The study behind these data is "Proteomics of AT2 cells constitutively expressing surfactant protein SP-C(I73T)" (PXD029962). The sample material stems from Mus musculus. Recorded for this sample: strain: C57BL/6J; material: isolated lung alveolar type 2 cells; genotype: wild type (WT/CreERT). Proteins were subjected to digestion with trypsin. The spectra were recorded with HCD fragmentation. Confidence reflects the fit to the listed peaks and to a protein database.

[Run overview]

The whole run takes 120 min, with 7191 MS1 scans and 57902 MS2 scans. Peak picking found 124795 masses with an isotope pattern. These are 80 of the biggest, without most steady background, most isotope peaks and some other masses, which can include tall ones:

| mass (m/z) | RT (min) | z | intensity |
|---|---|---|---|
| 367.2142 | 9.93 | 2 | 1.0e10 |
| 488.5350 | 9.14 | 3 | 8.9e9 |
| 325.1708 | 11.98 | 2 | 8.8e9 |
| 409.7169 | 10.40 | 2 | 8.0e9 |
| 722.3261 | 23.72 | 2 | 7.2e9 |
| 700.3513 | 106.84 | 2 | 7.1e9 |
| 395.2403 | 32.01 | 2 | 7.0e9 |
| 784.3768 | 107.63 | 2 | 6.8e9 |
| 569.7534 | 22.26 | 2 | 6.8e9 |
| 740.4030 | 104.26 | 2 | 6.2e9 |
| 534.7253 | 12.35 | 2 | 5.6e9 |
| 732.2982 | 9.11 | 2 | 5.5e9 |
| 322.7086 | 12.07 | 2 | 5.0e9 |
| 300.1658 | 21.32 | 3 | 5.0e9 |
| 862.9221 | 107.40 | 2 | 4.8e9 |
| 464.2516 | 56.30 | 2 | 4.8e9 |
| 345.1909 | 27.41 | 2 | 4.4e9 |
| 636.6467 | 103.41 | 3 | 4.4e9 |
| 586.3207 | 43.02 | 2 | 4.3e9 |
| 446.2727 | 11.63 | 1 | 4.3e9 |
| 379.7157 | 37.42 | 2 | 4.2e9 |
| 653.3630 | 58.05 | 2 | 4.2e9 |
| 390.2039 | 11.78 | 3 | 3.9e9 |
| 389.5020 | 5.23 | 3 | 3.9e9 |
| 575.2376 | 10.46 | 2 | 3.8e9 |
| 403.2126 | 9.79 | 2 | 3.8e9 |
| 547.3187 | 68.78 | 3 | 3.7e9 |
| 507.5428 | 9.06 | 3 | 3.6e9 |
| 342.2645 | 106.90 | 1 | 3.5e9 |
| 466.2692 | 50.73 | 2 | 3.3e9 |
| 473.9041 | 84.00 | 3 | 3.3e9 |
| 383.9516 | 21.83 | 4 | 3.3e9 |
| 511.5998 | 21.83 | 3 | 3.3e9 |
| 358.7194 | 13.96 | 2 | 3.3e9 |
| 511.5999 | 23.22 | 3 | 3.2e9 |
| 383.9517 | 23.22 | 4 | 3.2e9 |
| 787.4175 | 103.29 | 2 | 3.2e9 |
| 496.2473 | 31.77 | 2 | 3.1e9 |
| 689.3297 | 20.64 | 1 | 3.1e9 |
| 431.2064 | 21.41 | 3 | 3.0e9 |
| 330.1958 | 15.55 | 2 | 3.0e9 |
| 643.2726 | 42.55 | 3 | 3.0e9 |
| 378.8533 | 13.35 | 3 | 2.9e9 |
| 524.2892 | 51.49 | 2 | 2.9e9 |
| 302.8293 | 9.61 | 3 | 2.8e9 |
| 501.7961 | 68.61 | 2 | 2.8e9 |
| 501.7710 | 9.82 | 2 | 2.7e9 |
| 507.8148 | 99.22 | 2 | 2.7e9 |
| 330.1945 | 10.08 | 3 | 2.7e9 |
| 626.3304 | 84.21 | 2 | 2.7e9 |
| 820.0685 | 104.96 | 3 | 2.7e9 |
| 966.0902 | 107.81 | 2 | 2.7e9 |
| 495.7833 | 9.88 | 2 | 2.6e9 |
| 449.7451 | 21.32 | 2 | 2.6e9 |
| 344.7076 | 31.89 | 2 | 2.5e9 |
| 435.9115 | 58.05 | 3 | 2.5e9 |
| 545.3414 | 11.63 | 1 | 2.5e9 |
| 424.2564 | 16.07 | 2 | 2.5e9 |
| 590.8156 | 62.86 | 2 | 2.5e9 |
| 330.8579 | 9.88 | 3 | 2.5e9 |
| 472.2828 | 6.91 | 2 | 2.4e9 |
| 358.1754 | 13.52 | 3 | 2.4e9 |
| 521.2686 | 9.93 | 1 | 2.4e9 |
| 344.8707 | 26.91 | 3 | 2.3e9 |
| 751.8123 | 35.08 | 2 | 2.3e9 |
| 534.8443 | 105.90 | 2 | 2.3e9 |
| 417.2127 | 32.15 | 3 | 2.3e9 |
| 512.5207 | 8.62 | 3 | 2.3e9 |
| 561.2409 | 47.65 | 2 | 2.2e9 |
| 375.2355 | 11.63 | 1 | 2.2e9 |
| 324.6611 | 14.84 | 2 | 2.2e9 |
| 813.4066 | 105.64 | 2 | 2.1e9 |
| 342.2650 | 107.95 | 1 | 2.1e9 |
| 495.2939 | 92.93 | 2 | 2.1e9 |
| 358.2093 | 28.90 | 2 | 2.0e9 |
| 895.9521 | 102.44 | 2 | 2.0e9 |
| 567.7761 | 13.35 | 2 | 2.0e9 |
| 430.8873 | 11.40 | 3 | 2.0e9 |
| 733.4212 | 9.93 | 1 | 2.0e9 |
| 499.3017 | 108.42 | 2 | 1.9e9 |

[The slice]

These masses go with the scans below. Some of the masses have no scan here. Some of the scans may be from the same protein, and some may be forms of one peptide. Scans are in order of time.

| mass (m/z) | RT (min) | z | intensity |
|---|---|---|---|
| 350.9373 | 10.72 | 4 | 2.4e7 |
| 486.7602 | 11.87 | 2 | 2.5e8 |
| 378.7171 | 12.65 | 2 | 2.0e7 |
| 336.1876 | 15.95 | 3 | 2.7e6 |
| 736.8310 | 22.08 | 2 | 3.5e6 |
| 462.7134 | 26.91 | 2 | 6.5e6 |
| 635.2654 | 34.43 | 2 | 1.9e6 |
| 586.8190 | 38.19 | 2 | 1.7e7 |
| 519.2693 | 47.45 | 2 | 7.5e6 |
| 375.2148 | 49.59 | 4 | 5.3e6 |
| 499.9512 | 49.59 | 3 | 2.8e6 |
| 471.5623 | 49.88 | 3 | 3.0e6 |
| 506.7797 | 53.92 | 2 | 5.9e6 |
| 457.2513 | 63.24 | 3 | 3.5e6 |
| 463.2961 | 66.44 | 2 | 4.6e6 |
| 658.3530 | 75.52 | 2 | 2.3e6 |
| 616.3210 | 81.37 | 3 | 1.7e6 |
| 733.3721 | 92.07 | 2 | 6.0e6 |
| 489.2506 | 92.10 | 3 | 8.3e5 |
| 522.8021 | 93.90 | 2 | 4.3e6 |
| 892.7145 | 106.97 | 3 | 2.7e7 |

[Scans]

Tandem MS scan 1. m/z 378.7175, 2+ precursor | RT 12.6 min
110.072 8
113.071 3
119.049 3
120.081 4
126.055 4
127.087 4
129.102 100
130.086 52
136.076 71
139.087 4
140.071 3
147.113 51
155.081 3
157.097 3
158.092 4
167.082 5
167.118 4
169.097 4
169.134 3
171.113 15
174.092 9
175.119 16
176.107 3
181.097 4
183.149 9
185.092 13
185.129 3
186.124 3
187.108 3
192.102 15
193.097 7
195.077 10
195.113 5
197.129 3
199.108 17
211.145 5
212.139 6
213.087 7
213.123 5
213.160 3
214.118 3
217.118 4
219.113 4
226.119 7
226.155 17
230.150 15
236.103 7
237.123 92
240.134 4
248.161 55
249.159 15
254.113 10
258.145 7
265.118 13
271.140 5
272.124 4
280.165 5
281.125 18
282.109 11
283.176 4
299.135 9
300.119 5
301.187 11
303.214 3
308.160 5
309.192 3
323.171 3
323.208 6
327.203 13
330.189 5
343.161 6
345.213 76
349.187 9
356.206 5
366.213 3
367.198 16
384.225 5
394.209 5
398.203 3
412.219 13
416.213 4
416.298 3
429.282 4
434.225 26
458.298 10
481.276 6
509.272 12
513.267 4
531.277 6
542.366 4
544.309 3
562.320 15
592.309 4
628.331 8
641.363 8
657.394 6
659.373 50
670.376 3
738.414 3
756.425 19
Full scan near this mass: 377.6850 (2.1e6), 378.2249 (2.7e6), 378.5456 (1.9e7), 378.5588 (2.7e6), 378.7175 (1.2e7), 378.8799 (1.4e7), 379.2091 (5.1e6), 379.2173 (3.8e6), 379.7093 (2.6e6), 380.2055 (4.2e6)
Matched peaks:
147.113 y1 +K
531.277 y5
659.373 y6 +K
330.189 y6^2+
226.155 b2 +PK
327.203 b3 +T
384.225 b4 +G
513.267 b5 +E
129.102 y1-H2O
130.086 y1-NH3
412.219 y4-H2O
641.363 y6-H2O
309.192 b3-H2O
366.213 b4-H2O
367.198 b4-NH3
592.309 b6-H2O
756.425 parent
416.213 internal KTGE
Peptide candidates:
1. PKTGEPK (prob. 0.80)

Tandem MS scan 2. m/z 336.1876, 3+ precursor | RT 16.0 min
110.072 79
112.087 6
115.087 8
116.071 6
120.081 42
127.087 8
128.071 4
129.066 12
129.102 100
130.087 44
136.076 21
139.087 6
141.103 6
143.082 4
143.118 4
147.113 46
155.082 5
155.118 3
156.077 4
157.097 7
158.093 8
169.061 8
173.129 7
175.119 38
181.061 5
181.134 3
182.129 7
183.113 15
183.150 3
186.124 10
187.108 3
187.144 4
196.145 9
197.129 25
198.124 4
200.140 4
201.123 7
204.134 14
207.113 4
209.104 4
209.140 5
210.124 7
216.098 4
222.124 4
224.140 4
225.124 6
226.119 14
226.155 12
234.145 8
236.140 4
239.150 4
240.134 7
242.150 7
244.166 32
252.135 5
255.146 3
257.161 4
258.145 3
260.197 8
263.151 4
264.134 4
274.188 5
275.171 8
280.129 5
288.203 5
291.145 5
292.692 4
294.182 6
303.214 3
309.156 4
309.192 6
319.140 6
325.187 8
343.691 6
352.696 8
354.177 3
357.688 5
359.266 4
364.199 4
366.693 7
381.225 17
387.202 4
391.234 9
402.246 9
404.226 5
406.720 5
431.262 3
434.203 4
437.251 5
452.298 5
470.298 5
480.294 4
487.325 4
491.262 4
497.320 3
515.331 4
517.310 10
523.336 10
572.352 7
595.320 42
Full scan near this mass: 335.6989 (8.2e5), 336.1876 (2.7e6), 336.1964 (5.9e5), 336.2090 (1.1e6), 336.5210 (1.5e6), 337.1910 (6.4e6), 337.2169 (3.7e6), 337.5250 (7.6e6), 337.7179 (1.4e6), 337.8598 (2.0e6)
Matched peaks:
147.113 y1 +K
204.134 y2 +G
275.171 y3 +A
264.134 y5^2+ +DH
225.124 b2 +(pyro)-QI
381.225 b3 +R
480.294 b4 +V
595.320 b5 +D
366.693 b6^2+ +H
129.102 y1-H2O
130.087 y1-NH3
186.124 y2-H2O
187.108 y2-NH3
257.161 y3-H2O
258.145 y3-NH3
207.113 b2-H2O
364.199 b3-NH3
357.688 b6-H2O^2+
197.129 a2
452.298 a4
110.072 imm. H
112.087 imm. R-NH3
Peptide candidates:
1. (pyro)-QIRVDHAGK (prob. 0.99)
Source protein: RNA-binding protein 3 (Rbm3, O89086)

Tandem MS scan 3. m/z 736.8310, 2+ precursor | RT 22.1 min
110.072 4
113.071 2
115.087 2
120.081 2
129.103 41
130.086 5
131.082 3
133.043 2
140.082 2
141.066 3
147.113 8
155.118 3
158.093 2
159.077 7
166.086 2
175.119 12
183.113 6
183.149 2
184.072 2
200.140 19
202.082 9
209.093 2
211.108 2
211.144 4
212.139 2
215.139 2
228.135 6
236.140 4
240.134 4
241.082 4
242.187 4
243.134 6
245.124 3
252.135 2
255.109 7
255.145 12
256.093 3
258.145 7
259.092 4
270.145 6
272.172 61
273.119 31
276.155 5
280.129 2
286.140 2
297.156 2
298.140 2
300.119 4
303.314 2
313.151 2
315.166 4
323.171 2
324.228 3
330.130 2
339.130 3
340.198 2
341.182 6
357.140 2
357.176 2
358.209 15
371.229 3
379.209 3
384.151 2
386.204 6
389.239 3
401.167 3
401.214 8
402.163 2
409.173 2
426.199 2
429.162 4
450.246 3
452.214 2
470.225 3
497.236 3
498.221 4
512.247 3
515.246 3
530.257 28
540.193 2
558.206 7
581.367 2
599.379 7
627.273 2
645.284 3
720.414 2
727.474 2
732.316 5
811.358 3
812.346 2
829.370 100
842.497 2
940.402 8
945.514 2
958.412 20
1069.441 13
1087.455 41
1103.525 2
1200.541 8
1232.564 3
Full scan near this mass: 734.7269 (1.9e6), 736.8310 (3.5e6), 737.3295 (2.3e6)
Matched peaks:
175.119 y1 +R
272.172 y2 +P
401.214 y3 +E
530.257 y4 +E
645.284 y5 +D
732.316 y6 +S
829.370 y7 +P
958.412 y8 +E
1087.455 y9 +E
1200.541 y10 +I
159.077 b2 +AS
273.119 b3 +N
386.204 b4 +I
515.246 b5 +E
158.093 y1-NH3
255.145 y2-NH3
512.247 y4-H2O
812.346 y7-NH3
940.402 y8-H2O
1069.441 y9-H2O
141.066 b2-H2O
255.109 b3-H2O
256.093 b3-NH3
497.236 b5-H2O
498.221 b5-NH3
131.082 a2
245.124 a3
358.209 a4
184.072 internal SN-H2O
200.140 internal NI-CO
202.082 internal SN
215.139 internal IE-CO
228.135 internal NI
241.082 internal EE-H2O
243.134 internal IE
259.092 internal EE
297.156 internal SNI-H2O
300.119 internal PSD
315.166 internal SNI
357.176 internal NIE
429.162 internal EPSD
558.206 internal PSDEE
Peptide candidates:
1. ASNIEEPSDEEPR (prob. 0.99)
Source protein: UBX domain-containing protein 10 (Ubxn10, Q8BG34)

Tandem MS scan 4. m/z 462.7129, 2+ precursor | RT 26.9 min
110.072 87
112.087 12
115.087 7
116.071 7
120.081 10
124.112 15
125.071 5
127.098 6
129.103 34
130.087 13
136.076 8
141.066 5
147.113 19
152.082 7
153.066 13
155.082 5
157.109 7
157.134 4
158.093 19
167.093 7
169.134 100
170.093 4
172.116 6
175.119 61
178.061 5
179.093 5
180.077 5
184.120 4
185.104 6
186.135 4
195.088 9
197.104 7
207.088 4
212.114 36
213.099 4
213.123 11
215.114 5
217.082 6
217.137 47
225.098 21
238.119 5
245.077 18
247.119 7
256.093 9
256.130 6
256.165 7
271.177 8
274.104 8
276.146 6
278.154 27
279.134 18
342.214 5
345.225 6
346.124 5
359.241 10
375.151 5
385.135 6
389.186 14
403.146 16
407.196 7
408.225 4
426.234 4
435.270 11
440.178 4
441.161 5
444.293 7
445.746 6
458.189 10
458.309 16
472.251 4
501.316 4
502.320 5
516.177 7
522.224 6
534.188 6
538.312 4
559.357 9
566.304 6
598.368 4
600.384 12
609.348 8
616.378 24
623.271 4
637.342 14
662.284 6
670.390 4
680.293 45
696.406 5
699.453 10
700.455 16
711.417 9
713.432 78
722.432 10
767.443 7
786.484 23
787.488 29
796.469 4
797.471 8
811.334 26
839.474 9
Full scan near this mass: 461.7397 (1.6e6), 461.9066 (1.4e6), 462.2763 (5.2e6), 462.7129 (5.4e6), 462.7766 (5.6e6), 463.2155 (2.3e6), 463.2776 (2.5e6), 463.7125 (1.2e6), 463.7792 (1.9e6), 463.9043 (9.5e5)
Matched peaks:
147.113 y1 +K
278.154 y2 +M
407.196 y3 +E
522.224 y4 +D
623.271 y5 +T
680.293 y6 +G
811.334 y7 +M
129.103 y1-H2O
130.087 y1-NH3
389.186 y3-H2O
662.284 y6-H2O
217.137 a2
Peptide candidates:
1. IMGTDEMK (prob. 0.99)
Source protein: Annexin A8 (Anxa8, O35640)
Probably co-isolated: HSVGVVIGR (2+, m/z 462.28): y1 175.119, b2 225.098, y3 345.225, y4 444.293, y6 600.384, y7 699.453, y8 786.484

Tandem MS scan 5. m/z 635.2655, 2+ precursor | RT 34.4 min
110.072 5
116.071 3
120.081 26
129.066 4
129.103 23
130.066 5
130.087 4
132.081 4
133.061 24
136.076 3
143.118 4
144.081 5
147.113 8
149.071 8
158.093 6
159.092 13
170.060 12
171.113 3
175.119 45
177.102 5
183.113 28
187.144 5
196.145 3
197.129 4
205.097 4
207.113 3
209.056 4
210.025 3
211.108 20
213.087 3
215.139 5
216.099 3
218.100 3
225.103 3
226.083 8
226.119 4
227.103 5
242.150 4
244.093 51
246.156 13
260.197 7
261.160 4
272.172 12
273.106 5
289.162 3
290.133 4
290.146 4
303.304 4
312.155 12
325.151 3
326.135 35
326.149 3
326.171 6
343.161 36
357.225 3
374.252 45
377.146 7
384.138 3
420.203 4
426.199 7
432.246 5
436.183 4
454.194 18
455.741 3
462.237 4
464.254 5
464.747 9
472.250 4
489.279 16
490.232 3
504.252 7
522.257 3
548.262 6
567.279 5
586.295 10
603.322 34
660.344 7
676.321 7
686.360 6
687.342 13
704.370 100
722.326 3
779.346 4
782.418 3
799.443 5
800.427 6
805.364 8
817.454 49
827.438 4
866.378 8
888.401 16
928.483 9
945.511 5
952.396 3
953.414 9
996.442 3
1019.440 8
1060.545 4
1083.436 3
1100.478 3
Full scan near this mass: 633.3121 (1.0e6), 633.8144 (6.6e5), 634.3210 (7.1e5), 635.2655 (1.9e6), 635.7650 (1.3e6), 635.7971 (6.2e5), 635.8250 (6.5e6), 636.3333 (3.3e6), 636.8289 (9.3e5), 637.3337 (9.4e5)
Matched peaks:
175.119 y1 +R
289.162 y2 +N
420.203 y3 +M
548.262 y4 +Q
676.321 y5 +Q
805.364 y6 +E
952.396 y7 +M(ox)
1083.436 y8 +M
158.093 y1-NH3
888.401 y7-CH4SO
1019.440 y8-CH4SO
290.133 a2
159.092 imm. W
Peptide candidates:
1. WMM(ox)EQQMNR (prob. 0.90)
Source protein: Dimethylaniline monooxygenase [N-oxide-forming] 2 (Fmo2, Q8K2I3)

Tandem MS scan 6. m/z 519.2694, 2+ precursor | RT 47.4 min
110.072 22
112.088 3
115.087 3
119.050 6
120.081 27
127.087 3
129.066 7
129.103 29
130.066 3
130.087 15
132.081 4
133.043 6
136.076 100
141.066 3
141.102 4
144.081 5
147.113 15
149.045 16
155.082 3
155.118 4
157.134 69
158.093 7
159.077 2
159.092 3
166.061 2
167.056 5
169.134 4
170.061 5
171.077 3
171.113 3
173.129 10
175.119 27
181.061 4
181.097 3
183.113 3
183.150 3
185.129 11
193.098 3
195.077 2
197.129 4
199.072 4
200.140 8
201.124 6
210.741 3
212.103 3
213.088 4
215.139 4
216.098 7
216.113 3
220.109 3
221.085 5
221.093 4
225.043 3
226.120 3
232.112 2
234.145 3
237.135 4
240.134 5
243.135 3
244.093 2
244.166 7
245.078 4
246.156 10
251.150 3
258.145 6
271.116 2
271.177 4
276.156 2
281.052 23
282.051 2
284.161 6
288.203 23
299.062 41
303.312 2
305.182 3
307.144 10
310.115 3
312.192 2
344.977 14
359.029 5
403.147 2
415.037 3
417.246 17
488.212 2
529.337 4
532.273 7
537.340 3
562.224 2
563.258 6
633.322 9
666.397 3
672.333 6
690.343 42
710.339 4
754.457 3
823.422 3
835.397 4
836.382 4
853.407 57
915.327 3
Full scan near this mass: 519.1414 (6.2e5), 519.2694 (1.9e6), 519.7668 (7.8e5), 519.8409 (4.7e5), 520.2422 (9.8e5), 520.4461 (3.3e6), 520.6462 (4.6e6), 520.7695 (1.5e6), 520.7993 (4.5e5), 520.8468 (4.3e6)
Matched peaks:
175.119 y1 +R
288.203 y2 +L
417.246 y3 +E
532.273 y4 +D
633.322 y5 +T
690.343 y6 +G
853.407 y7 +Y
185.129 b2 +AI
158.093 y1-NH3
271.177 y2-NH3
672.333 y6-H2O
835.397 y7-H2O
836.382 y7-NH3
157.134 a2
141.066 internal GT-H2O
159.077 internal GT
193.098 internal YG-CO
215.139 internal EL-CO
221.093 internal YG
243.135 internal EL
245.078 internal DE
403.147 internal GTDE
112.088 imm. R-NH3
136.076 imm. Y
Peptide candidates:
1. AIYGTDELR (prob. 0.99)
Source protein: Nucleoside diphosphate kinase homolog 5 (Nme5, Q99MH5)

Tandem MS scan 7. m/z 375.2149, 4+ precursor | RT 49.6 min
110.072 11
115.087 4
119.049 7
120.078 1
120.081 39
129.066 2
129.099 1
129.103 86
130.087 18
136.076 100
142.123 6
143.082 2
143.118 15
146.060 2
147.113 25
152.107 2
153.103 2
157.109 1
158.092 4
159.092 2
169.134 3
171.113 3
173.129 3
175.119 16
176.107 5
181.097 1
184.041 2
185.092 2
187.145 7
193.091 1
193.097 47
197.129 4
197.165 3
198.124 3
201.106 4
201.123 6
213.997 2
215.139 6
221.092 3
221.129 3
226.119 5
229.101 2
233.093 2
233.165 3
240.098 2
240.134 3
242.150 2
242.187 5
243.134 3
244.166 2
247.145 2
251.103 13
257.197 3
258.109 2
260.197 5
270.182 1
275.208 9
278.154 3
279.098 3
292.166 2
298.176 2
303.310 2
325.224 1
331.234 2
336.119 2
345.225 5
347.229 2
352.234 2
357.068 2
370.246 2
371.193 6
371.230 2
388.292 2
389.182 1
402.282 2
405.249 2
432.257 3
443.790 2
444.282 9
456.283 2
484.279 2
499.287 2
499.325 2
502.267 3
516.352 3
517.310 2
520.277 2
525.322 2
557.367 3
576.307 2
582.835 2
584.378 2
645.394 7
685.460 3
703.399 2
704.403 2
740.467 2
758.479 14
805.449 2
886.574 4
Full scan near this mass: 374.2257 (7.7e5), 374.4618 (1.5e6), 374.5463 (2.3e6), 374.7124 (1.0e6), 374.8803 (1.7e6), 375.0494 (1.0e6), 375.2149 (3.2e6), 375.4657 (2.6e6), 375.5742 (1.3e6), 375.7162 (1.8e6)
Matched peaks:
147.113 y1 +K
275.208 y2 +K
388.292 y3 +I
516.352 y4 +Q
645.394 y5 +E
758.479 y6 +L
886.574 y7 +K
443.790 y7^2+
525.322 y8^2+ +Y
582.835 y9^2+ +D
171.113 b2 +IG
129.103 y1-H2O
130.087 y1-NH3
257.197 y2-H2O
499.325 y4-NH3
740.467 y6-H2O
371.230 y6-NH3^2+
153.103 b2-H2O
143.118 a2
336.119 internal GYD
370.246 internal QIK
371.193 internal LEQ
405.249 internal YKL
484.279 internal LEQI
499.287 internal KLEQ
520.277 internal DYKL
136.076 imm. Y
Peptide candidates:
1. IGYDYKLEQIKK (prob. 0.99)
Source protein: Long-chain-fatty-acid--CoA ligase 4 (Acsl4, Q9QUJ7)
Probably co-isolated: ITPQKLPSLK (3+, m/z 375.57): b2 215.139, y2 260.197, y3 347.229, y4 444.282, y5 557.367, y6 685.460

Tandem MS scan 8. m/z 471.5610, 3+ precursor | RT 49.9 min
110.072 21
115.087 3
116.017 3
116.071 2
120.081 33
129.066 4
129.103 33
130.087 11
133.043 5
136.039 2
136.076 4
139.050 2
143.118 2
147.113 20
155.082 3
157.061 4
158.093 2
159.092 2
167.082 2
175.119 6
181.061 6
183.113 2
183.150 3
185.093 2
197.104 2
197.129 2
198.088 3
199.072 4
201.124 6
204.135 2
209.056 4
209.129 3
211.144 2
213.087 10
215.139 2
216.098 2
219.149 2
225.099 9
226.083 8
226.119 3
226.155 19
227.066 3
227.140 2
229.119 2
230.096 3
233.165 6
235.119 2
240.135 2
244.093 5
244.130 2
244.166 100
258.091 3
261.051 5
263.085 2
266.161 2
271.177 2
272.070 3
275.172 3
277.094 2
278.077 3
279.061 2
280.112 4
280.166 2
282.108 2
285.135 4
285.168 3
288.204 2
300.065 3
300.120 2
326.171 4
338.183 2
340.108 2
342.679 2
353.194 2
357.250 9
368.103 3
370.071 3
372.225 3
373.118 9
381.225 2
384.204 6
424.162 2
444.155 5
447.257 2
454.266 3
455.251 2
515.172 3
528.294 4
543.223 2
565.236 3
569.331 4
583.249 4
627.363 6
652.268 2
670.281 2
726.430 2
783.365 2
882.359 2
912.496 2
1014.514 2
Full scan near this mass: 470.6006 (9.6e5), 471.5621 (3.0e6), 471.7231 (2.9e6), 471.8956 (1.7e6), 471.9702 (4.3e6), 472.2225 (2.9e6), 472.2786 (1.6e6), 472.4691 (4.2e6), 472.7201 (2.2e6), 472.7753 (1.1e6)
Matched peaks:
147.113 y1 +K
244.166 y2 +P
381.225 y3 +H
528.294 y4 +F
627.363 y5 +V
726.430 y6 +V
912.496 y8 +DA
244.093 b2 +EN
129.103 y1-H2O
130.087 y1-NH3
226.155 y2-H2O
227.140 y2-NH3
226.083 b2-H2O
227.066 b2-NH3
216.098 a2
230.096 internal PC(cam)-CO
235.119 internal HP
258.091 internal PC(cam)
285.135 internal FH
373.118 internal PC(cam)D
384.204 internal VFH
444.155 internal PC(cam)DA
543.223 internal PC(cam)DAV
110.072 imm. H
120.081 imm. F
133.043 imm. C(cam)
Peptide candidates:
1. ENPC(cam)DAVVFHPK (prob. 0.99)
Source protein: Porphobilinogen deaminase (Hmbs, P22907)

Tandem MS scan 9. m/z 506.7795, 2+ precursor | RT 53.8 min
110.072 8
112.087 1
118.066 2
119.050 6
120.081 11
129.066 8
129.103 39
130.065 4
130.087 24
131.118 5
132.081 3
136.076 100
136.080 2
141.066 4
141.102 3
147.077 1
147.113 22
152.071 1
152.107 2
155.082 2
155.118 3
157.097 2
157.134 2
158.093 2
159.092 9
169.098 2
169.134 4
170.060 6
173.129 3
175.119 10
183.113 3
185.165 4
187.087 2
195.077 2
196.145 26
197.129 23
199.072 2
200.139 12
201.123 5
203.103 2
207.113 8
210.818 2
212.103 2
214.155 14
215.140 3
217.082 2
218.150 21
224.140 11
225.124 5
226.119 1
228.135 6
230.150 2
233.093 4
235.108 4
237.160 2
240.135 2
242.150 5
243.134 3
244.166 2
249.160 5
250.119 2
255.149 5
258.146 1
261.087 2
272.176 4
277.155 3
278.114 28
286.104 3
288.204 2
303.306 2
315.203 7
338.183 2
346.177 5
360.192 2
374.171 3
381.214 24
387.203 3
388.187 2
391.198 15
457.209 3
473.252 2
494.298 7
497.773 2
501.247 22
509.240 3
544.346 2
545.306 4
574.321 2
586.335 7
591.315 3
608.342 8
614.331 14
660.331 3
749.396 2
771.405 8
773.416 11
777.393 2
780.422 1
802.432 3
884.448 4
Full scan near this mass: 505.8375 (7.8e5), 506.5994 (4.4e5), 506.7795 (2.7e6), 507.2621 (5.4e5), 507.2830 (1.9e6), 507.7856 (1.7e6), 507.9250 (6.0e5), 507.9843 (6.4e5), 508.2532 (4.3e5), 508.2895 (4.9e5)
Matched peaks:
147.113 y1 +K
218.150 y2 +A
381.214 y3 +Y
494.298 y4 +I
608.342 y5 +N
771.405 y6 +Y
242.150 b2 +QL
129.103 y1-H2O
130.087 y1-NH3
200.139 y2-H2O
201.123 y2-NH3
591.315 y5-NH3
224.140 b2-H2O
225.124 b2-NH3
387.203 b3-H2O
388.187 b3-NH3
501.247 b4-H2O
614.331 b5-H2O
777.393 b6-H2O
214.155 a2
497.773 parent-H2O^2+
207.113 internal YA-CO
228.135 internal NI
235.108 internal YA
249.160 internal LY-CO
250.119 internal YN-CO
277.155 internal LY
278.114 internal YN
391.198 internal LYN
136.076 imm. Y
Peptide candidates:
1. QLYNIYAK (prob. 0.99)
Source protein: ATP-dependent Clp protease proteolytic subunit, mitochondrial (Clpp, O88696)

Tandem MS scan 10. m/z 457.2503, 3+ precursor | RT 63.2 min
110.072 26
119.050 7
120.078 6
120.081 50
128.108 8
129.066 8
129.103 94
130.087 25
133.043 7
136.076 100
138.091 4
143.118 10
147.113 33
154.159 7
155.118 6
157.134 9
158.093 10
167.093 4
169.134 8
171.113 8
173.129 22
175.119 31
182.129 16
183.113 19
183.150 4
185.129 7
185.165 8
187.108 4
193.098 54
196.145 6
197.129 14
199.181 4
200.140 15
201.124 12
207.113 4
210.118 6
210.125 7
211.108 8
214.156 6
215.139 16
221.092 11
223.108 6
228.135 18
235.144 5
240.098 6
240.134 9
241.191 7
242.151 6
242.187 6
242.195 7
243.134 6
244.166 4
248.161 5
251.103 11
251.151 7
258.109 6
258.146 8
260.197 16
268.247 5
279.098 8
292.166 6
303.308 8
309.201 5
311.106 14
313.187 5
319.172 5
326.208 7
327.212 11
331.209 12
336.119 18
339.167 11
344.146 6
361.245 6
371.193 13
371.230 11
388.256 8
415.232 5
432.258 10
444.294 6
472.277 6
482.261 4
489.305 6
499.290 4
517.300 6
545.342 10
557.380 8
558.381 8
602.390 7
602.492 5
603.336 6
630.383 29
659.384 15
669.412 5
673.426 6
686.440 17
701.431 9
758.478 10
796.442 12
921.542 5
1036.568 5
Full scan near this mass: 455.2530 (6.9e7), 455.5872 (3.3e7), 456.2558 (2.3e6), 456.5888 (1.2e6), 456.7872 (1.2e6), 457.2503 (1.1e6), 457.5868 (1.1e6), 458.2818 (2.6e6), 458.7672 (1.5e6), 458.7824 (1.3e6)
Relative to scan 7, the neutral mass is about 128.10 Da lighter. The peaks in common include that scan's b2 and y1. Shifted by that mass: that scan's y3 to 260.197 (y2 here), y4 to 388.256 (y3 here), y5 to 517.300 (y4 here), y6 to 630.383 (y5 here), y7 to 758.478 (y6 here).
Matched peaks:
147.113 y1 +K
260.197 y2 +I
388.256 y3 +Q
517.300 y4 +E
630.383 y5 +L
758.478 y6 +K
921.542 y7 +Y
1036.568 y8 +D
171.113 b2 +IG
129.103 y1-H2O
130.087 y1-NH3
242.187 y2-H2O
371.230 y3-NH3
499.290 y4-H2O
143.118 a2
336.119 internal GYD
371.193 internal LEQ
136.076 imm. Y
Peptide candidates:
1. IGYDYKLEQIK (prob. 0.99)
Source protein: Long-chain-fatty-acid--CoA ligase 4 (Acsl4, Q9QUJ7)

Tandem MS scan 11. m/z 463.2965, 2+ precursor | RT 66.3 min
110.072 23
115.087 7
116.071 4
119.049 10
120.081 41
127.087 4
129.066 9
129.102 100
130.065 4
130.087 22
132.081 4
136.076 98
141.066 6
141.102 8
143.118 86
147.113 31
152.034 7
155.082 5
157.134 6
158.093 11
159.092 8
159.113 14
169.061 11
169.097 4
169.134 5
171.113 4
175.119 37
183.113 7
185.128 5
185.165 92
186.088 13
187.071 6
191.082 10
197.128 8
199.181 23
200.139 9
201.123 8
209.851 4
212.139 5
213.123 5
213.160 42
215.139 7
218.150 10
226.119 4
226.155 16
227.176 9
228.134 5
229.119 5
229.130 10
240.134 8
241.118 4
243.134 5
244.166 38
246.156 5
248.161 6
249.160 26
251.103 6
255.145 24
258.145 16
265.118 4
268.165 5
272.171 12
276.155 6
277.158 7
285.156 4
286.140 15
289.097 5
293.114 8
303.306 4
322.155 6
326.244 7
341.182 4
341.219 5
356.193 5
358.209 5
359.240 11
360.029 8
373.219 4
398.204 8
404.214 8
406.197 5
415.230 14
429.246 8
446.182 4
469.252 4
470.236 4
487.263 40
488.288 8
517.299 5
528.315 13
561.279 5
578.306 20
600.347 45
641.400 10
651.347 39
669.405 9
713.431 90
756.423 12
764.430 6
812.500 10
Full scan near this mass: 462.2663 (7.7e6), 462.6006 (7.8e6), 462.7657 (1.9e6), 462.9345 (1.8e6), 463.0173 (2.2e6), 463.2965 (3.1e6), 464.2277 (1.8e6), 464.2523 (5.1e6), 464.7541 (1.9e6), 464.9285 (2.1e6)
Matched peaks:
175.119 y1 +R
272.171 y2 +P
373.219 y3 +T
487.263 y4 +N
600.347 y5 +I
713.431 y6 +L
812.500 y7 +V
213.160 b2 +LV
326.244 b3 +L
158.093 y1-NH3
255.145 y2-NH3
356.193 y3-NH3
469.252 y4-H2O
470.236 y4-NH3
185.165 a2
341.219 internal LIN
Peptide candidates:
1. LVLINTPR (prob. 0.99)
Source protein: Putative hydroxypyruvate isomerase (Hyi, Q8R1F5)

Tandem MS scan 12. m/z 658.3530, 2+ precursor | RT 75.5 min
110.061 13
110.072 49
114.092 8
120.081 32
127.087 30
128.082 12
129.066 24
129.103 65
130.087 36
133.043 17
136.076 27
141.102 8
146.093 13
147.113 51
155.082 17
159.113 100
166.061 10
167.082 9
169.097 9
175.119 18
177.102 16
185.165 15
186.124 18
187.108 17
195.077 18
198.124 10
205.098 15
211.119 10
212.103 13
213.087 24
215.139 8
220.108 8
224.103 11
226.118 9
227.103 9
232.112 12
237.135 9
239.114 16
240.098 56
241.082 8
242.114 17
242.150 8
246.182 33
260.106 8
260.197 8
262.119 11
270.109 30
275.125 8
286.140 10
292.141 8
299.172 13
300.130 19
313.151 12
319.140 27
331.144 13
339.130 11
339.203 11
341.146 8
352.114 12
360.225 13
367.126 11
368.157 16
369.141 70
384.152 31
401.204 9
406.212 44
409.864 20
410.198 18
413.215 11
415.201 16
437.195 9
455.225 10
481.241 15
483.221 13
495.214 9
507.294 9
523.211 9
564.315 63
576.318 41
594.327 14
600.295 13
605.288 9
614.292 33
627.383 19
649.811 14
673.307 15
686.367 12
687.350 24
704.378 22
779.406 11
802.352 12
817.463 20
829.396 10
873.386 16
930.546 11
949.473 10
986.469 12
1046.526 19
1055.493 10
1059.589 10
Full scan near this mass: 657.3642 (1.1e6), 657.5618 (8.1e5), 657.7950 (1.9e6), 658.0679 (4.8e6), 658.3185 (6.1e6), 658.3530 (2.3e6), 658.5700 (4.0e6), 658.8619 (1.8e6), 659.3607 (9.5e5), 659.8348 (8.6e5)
Matched peaks:
147.113 y1 +K
246.182 y2 +V
406.212 y3 +C(cam)
576.318 y5 +GI
704.378 y6 +Q
817.463 y7 +I
930.546 y8 +L
1059.589 y9 +E
594.327 y10^2+ +Q
129.103 y1-H2O
130.087 y1-NH3
687.350 y6-NH3
239.114 b2-H2O
240.098 b2-NH3
368.157 b3-H2O
369.141 b3-NH3
481.241 b4-H2O
779.406 b7-H2O
299.172 internal IQG
331.144 internal GIC(cam)
133.043 imm. C(cam)
Peptide candidates:
1. QQELIQGIC(cam)VK (prob. 0.90)
Source protein: Sideroflexin-2 (Sfxn2, Q925N2)

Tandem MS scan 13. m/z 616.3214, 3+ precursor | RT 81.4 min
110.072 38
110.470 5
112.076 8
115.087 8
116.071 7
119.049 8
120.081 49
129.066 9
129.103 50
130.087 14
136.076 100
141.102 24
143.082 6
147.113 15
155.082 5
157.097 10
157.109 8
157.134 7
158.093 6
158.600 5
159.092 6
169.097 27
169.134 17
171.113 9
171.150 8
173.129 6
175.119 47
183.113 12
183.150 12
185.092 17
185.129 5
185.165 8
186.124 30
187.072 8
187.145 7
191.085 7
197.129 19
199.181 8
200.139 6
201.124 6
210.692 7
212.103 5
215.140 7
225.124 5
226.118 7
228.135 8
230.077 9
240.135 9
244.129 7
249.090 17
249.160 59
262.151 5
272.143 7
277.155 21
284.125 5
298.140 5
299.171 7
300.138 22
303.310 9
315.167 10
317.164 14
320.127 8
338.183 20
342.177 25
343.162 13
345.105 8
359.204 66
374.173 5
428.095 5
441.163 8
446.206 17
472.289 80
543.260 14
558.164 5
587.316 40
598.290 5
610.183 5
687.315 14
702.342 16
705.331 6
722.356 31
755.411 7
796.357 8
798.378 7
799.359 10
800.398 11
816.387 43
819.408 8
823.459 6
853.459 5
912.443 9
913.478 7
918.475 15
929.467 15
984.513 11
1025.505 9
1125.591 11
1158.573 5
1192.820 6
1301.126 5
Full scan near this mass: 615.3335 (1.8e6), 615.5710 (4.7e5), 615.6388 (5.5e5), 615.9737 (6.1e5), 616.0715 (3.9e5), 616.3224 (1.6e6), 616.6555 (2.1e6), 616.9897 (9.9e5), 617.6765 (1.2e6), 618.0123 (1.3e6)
Matched peaks:
175.119 y1 +R
262.151 y2 +S
359.204 y3 +P
472.289 y4 +L
587.316 y5 +D
702.342 y6 +D
816.387 y7 +N
929.467 y8 +L
1125.591 y10 +PV
277.155 b2 +YL
722.356 b5 +MK(cam)E
819.408 b6 +P
918.475 b7 +V
157.109 y1-H2O
158.093 y1-NH3
342.177 y3-NH3
228.135 y4-NH3^2+
343.162 y6-NH3^2+
798.378 y7-H2O
799.359 y7-NH3
912.443 y8-NH3
705.331 b5-NH3
249.160 a2
157.097 internal PS-CO
169.134 internal PV-CO
185.092 internal PS
197.129 internal PV
230.077 internal ND
315.167 internal K(cam)E
317.164 internal MK(cam)
345.105 internal NDD
446.206 internal MK(cam)E
543.260 internal MK(cam)EP
136.076 imm. Y
Peptide candidates:
1. YLMK(cam)EPVLNDDLPSR (prob. 0.60)
2. YLMKE(cam)PVLNDDLPSR (prob. 0.05)
Positional isomers that this scan does not fully resolve.
Source protein: Dimethylaniline monooxygenase [N-oxide-forming] 2 (Fmo2, Q8K2I3), if the peptide is right

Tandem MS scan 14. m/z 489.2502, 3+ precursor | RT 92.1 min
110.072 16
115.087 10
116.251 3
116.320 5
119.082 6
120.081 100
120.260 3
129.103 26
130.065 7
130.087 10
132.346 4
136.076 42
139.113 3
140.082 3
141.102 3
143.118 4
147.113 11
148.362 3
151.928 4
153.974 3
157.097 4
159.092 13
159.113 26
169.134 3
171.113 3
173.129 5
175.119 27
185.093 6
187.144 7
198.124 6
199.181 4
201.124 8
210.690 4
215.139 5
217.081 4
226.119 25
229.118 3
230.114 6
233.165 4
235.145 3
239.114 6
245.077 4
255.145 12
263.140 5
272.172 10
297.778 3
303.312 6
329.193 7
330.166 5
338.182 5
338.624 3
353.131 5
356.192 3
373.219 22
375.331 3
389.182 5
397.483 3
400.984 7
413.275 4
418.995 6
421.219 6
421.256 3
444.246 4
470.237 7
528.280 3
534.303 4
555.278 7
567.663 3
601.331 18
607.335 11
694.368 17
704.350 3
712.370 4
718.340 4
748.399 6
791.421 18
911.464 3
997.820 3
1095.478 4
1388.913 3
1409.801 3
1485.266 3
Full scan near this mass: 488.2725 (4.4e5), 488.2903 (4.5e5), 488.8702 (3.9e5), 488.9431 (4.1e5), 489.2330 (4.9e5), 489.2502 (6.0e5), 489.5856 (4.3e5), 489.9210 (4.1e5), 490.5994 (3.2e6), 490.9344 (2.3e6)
Matched peaks:
175.119 y1 +R
272.172 y2 +P
373.219 y3 +T
601.331 y5 +LD
748.399 y6 +F
911.464 y7 +Y
215.139 b2 +IT
330.166 b3 +D
555.278 b5 +PQ
718.340 b6 +Y
255.145 y2-NH3
356.192 y3-NH3
470.237 y4-H2O
187.144 a2
389.182 internal PQY
120.081 imm. F
136.076 imm. Y
Peptide candidates:
1. ITDPQYFLDTPR (prob. 0.99)
Source protein: Putative hydroxypyruvate isomerase (Hyi, Q8R1F5)
Probably co-isolated: SVPSWFVR (2+, m/z 489.27): y3 421.256, y4 607.335, y5 694.368, y6 791.421

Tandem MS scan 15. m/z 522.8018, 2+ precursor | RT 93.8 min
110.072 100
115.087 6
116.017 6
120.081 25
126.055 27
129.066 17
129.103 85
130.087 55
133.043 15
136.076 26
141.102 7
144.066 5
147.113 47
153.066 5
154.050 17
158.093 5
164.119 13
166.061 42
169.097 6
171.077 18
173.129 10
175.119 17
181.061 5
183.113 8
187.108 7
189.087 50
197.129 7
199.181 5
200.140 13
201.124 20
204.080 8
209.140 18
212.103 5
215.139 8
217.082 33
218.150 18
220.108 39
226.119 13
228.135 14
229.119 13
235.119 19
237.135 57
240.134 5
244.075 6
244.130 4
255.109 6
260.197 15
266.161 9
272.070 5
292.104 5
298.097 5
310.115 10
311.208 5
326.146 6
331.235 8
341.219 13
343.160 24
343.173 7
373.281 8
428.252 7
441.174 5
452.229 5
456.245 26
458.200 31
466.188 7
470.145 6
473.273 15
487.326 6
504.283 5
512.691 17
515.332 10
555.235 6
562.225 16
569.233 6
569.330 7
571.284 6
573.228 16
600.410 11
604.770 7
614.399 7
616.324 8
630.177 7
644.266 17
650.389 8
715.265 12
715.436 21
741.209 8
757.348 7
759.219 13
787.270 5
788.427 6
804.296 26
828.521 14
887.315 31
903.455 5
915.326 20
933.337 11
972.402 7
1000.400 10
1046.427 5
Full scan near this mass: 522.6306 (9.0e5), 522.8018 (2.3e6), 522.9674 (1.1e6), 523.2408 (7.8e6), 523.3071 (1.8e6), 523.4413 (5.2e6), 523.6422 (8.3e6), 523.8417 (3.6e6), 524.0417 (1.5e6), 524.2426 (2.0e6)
Matched peaks:
147.113 y1 +K
260.197 y2 +I
373.281 y3 +L
487.326 y4 +N
600.410 y5 +L
715.436 y6 +D
828.521 y7 +I
217.082 b2 +SE
129.103 y1-H2O
130.087 y1-NH3
189.087 a2
Peptide candidates:
1. SEIDLNLIK (prob. 0.95)
Source protein: Annexin A8 (Anxa8, O35640)

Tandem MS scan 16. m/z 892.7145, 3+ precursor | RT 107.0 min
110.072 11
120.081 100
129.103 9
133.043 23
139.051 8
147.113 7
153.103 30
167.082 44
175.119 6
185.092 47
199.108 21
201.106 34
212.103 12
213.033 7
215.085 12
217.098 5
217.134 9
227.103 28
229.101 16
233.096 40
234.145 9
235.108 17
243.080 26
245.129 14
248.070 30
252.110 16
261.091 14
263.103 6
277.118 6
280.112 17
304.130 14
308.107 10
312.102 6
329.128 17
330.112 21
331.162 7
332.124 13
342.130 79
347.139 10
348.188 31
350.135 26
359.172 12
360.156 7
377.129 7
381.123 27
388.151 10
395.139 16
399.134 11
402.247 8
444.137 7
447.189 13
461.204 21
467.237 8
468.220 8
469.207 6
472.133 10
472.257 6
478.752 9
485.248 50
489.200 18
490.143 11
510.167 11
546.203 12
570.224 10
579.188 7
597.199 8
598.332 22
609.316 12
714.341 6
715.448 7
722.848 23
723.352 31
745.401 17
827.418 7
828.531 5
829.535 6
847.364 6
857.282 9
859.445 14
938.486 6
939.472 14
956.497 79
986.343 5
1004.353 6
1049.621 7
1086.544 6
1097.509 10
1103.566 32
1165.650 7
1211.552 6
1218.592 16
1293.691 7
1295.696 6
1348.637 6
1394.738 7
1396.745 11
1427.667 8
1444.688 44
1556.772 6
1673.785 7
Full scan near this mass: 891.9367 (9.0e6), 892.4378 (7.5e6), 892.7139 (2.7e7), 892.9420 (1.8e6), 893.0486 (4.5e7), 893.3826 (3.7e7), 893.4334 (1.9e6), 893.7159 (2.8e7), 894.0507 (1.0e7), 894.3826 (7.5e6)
Matched peaks:
147.113 y1 +K
234.145 y2 +S
348.188 y3 +N
485.248 y4 +H
598.332 y5 +L
745.401 y6 +F
859.445 y7 +N
956.497 y8 +P
478.752 y8^2+
1103.566 y9 +F
1218.592 y10 +D
1444.688 y12 +PE
722.848 y12^2+
261.091 b2 +EM
857.282 b7
1004.353 b8 +F
129.103 y1-H2O
331.162 y3-NH3
467.237 y4-H2O
468.220 y4-NH3
938.486 y8-H2O
939.472 y8-NH3
1086.544 y9-NH3
1427.667 y12-NH3
714.341 y12-NH3^2+
243.080 b2-H2O
330.112 b3-H2O
490.143 b4-H2O
986.343 b8-H2O
233.096 a2
199.108 internal PE-CO
201.106 internal PM-CO
212.103 internal PN
217.098 internal FS-H2O
217.134 internal FP-CO
227.103 internal PE
229.101 internal PM
235.108 internal FS
245.129 internal FP
248.070 internal SC(cam)
252.110 internal HN
263.103 internal DF
280.112 internal C(cam)F-CO
308.107 internal C(cam)F
332.124 internal FSD-H2O
342.130 internal PED
350.135 internal FSD
359.172 internal FPN
360.156 internal DFP
377.129 internal SC(cam)F-H2O
395.139 internal SC(cam)F
447.189 internal SDFP
472.257 internal PNFL
489.200 internal PEDF
510.167 internal C(cam)FSD
570.224 internal PMPED
609.316 internal PNFLH
110.072 imm. H
120.081 imm. F
133.043 imm. C(cam)
723.352 y12^2+ 13C
Peptide candidates:
1. EMSC(cam)FSDFPMPEDFPNFLHNSK (prob. 0.99)
Source protein: Dimethylaniline monooxygenase [N-oxide-forming] 2 (Fmo2, Q8K2I3)

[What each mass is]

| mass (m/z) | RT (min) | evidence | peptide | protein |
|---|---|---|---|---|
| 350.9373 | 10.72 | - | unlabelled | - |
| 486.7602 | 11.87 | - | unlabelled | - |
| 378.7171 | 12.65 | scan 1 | PKTGEPK (uncertain) | - |
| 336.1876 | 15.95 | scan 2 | (pyro)-QIRVDHAGK | Rbm3 |
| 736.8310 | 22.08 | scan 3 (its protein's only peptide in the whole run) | ASNIEEPSDEEPR | Ubxn10 (rests on one peptide) |
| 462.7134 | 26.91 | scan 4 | IMGTDEMK | Anxa8 |
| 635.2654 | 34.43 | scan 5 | WMM(ox)EQQMNR | Fmo2 |
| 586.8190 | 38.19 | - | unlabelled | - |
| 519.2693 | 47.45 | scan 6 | AIYGTDELR | Nme5 |
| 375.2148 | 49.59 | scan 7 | IGYDYKLEQIKK | Acsl4 |
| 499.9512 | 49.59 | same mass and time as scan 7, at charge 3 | IGYDYKLEQIKK | Acsl4 |
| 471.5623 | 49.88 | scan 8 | ENPC(cam)DAVVFHPK | Hmbs |
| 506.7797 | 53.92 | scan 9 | QLYNIYAK | Clpp |
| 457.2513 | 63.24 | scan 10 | IGYDYKLEQIK | Acsl4 |
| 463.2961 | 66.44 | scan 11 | LVLINTPR | Hyi |
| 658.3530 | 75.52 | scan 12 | QQELIQGIC(cam)VK | Sfxn2 |
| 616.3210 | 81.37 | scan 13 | YLMK(cam)EPVLNDDLPSR (uncertain) | Fmo2, if the peptide is right |
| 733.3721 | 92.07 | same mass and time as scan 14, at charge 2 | ITDPQYFLDTPR | Hyi |
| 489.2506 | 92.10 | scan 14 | ITDPQYFLDTPR | Hyi |
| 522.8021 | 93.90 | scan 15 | SEIDLNLIK | Anxa8 |
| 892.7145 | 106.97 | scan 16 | EMSC(cam)FSDFPMPEDFPNFLHNSK | Fmo2 |

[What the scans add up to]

- Scans 4 and 15: 2 peptides of Annexin A8 (Anxa8, O35640). These scans cover residues 193-200 and 284-292 of its 327 residues.
- Scans 5 and 16: 2 peptides of Dimethylaniline monooxygenase [N-oxide-forming] 2 (Fmo2, Q8K2I3). These scans cover residues 65-86 and 254-262 of its 535 residues. Scan 13 may belong here too.
- Scans 7 and 10: 2 peptides of Long-chain-fatty-acid--CoA ligase 4 (Acsl4, Q9QUJ7). These scans cover residues 402-413 of its 711 residues.
- Scans 11 and 14: 2 peptides of Putative hydroxypyruvate isomerase (Hyi, Q8R1F5). These scans cover residues 59-66 and 156-167 of its 277 residues.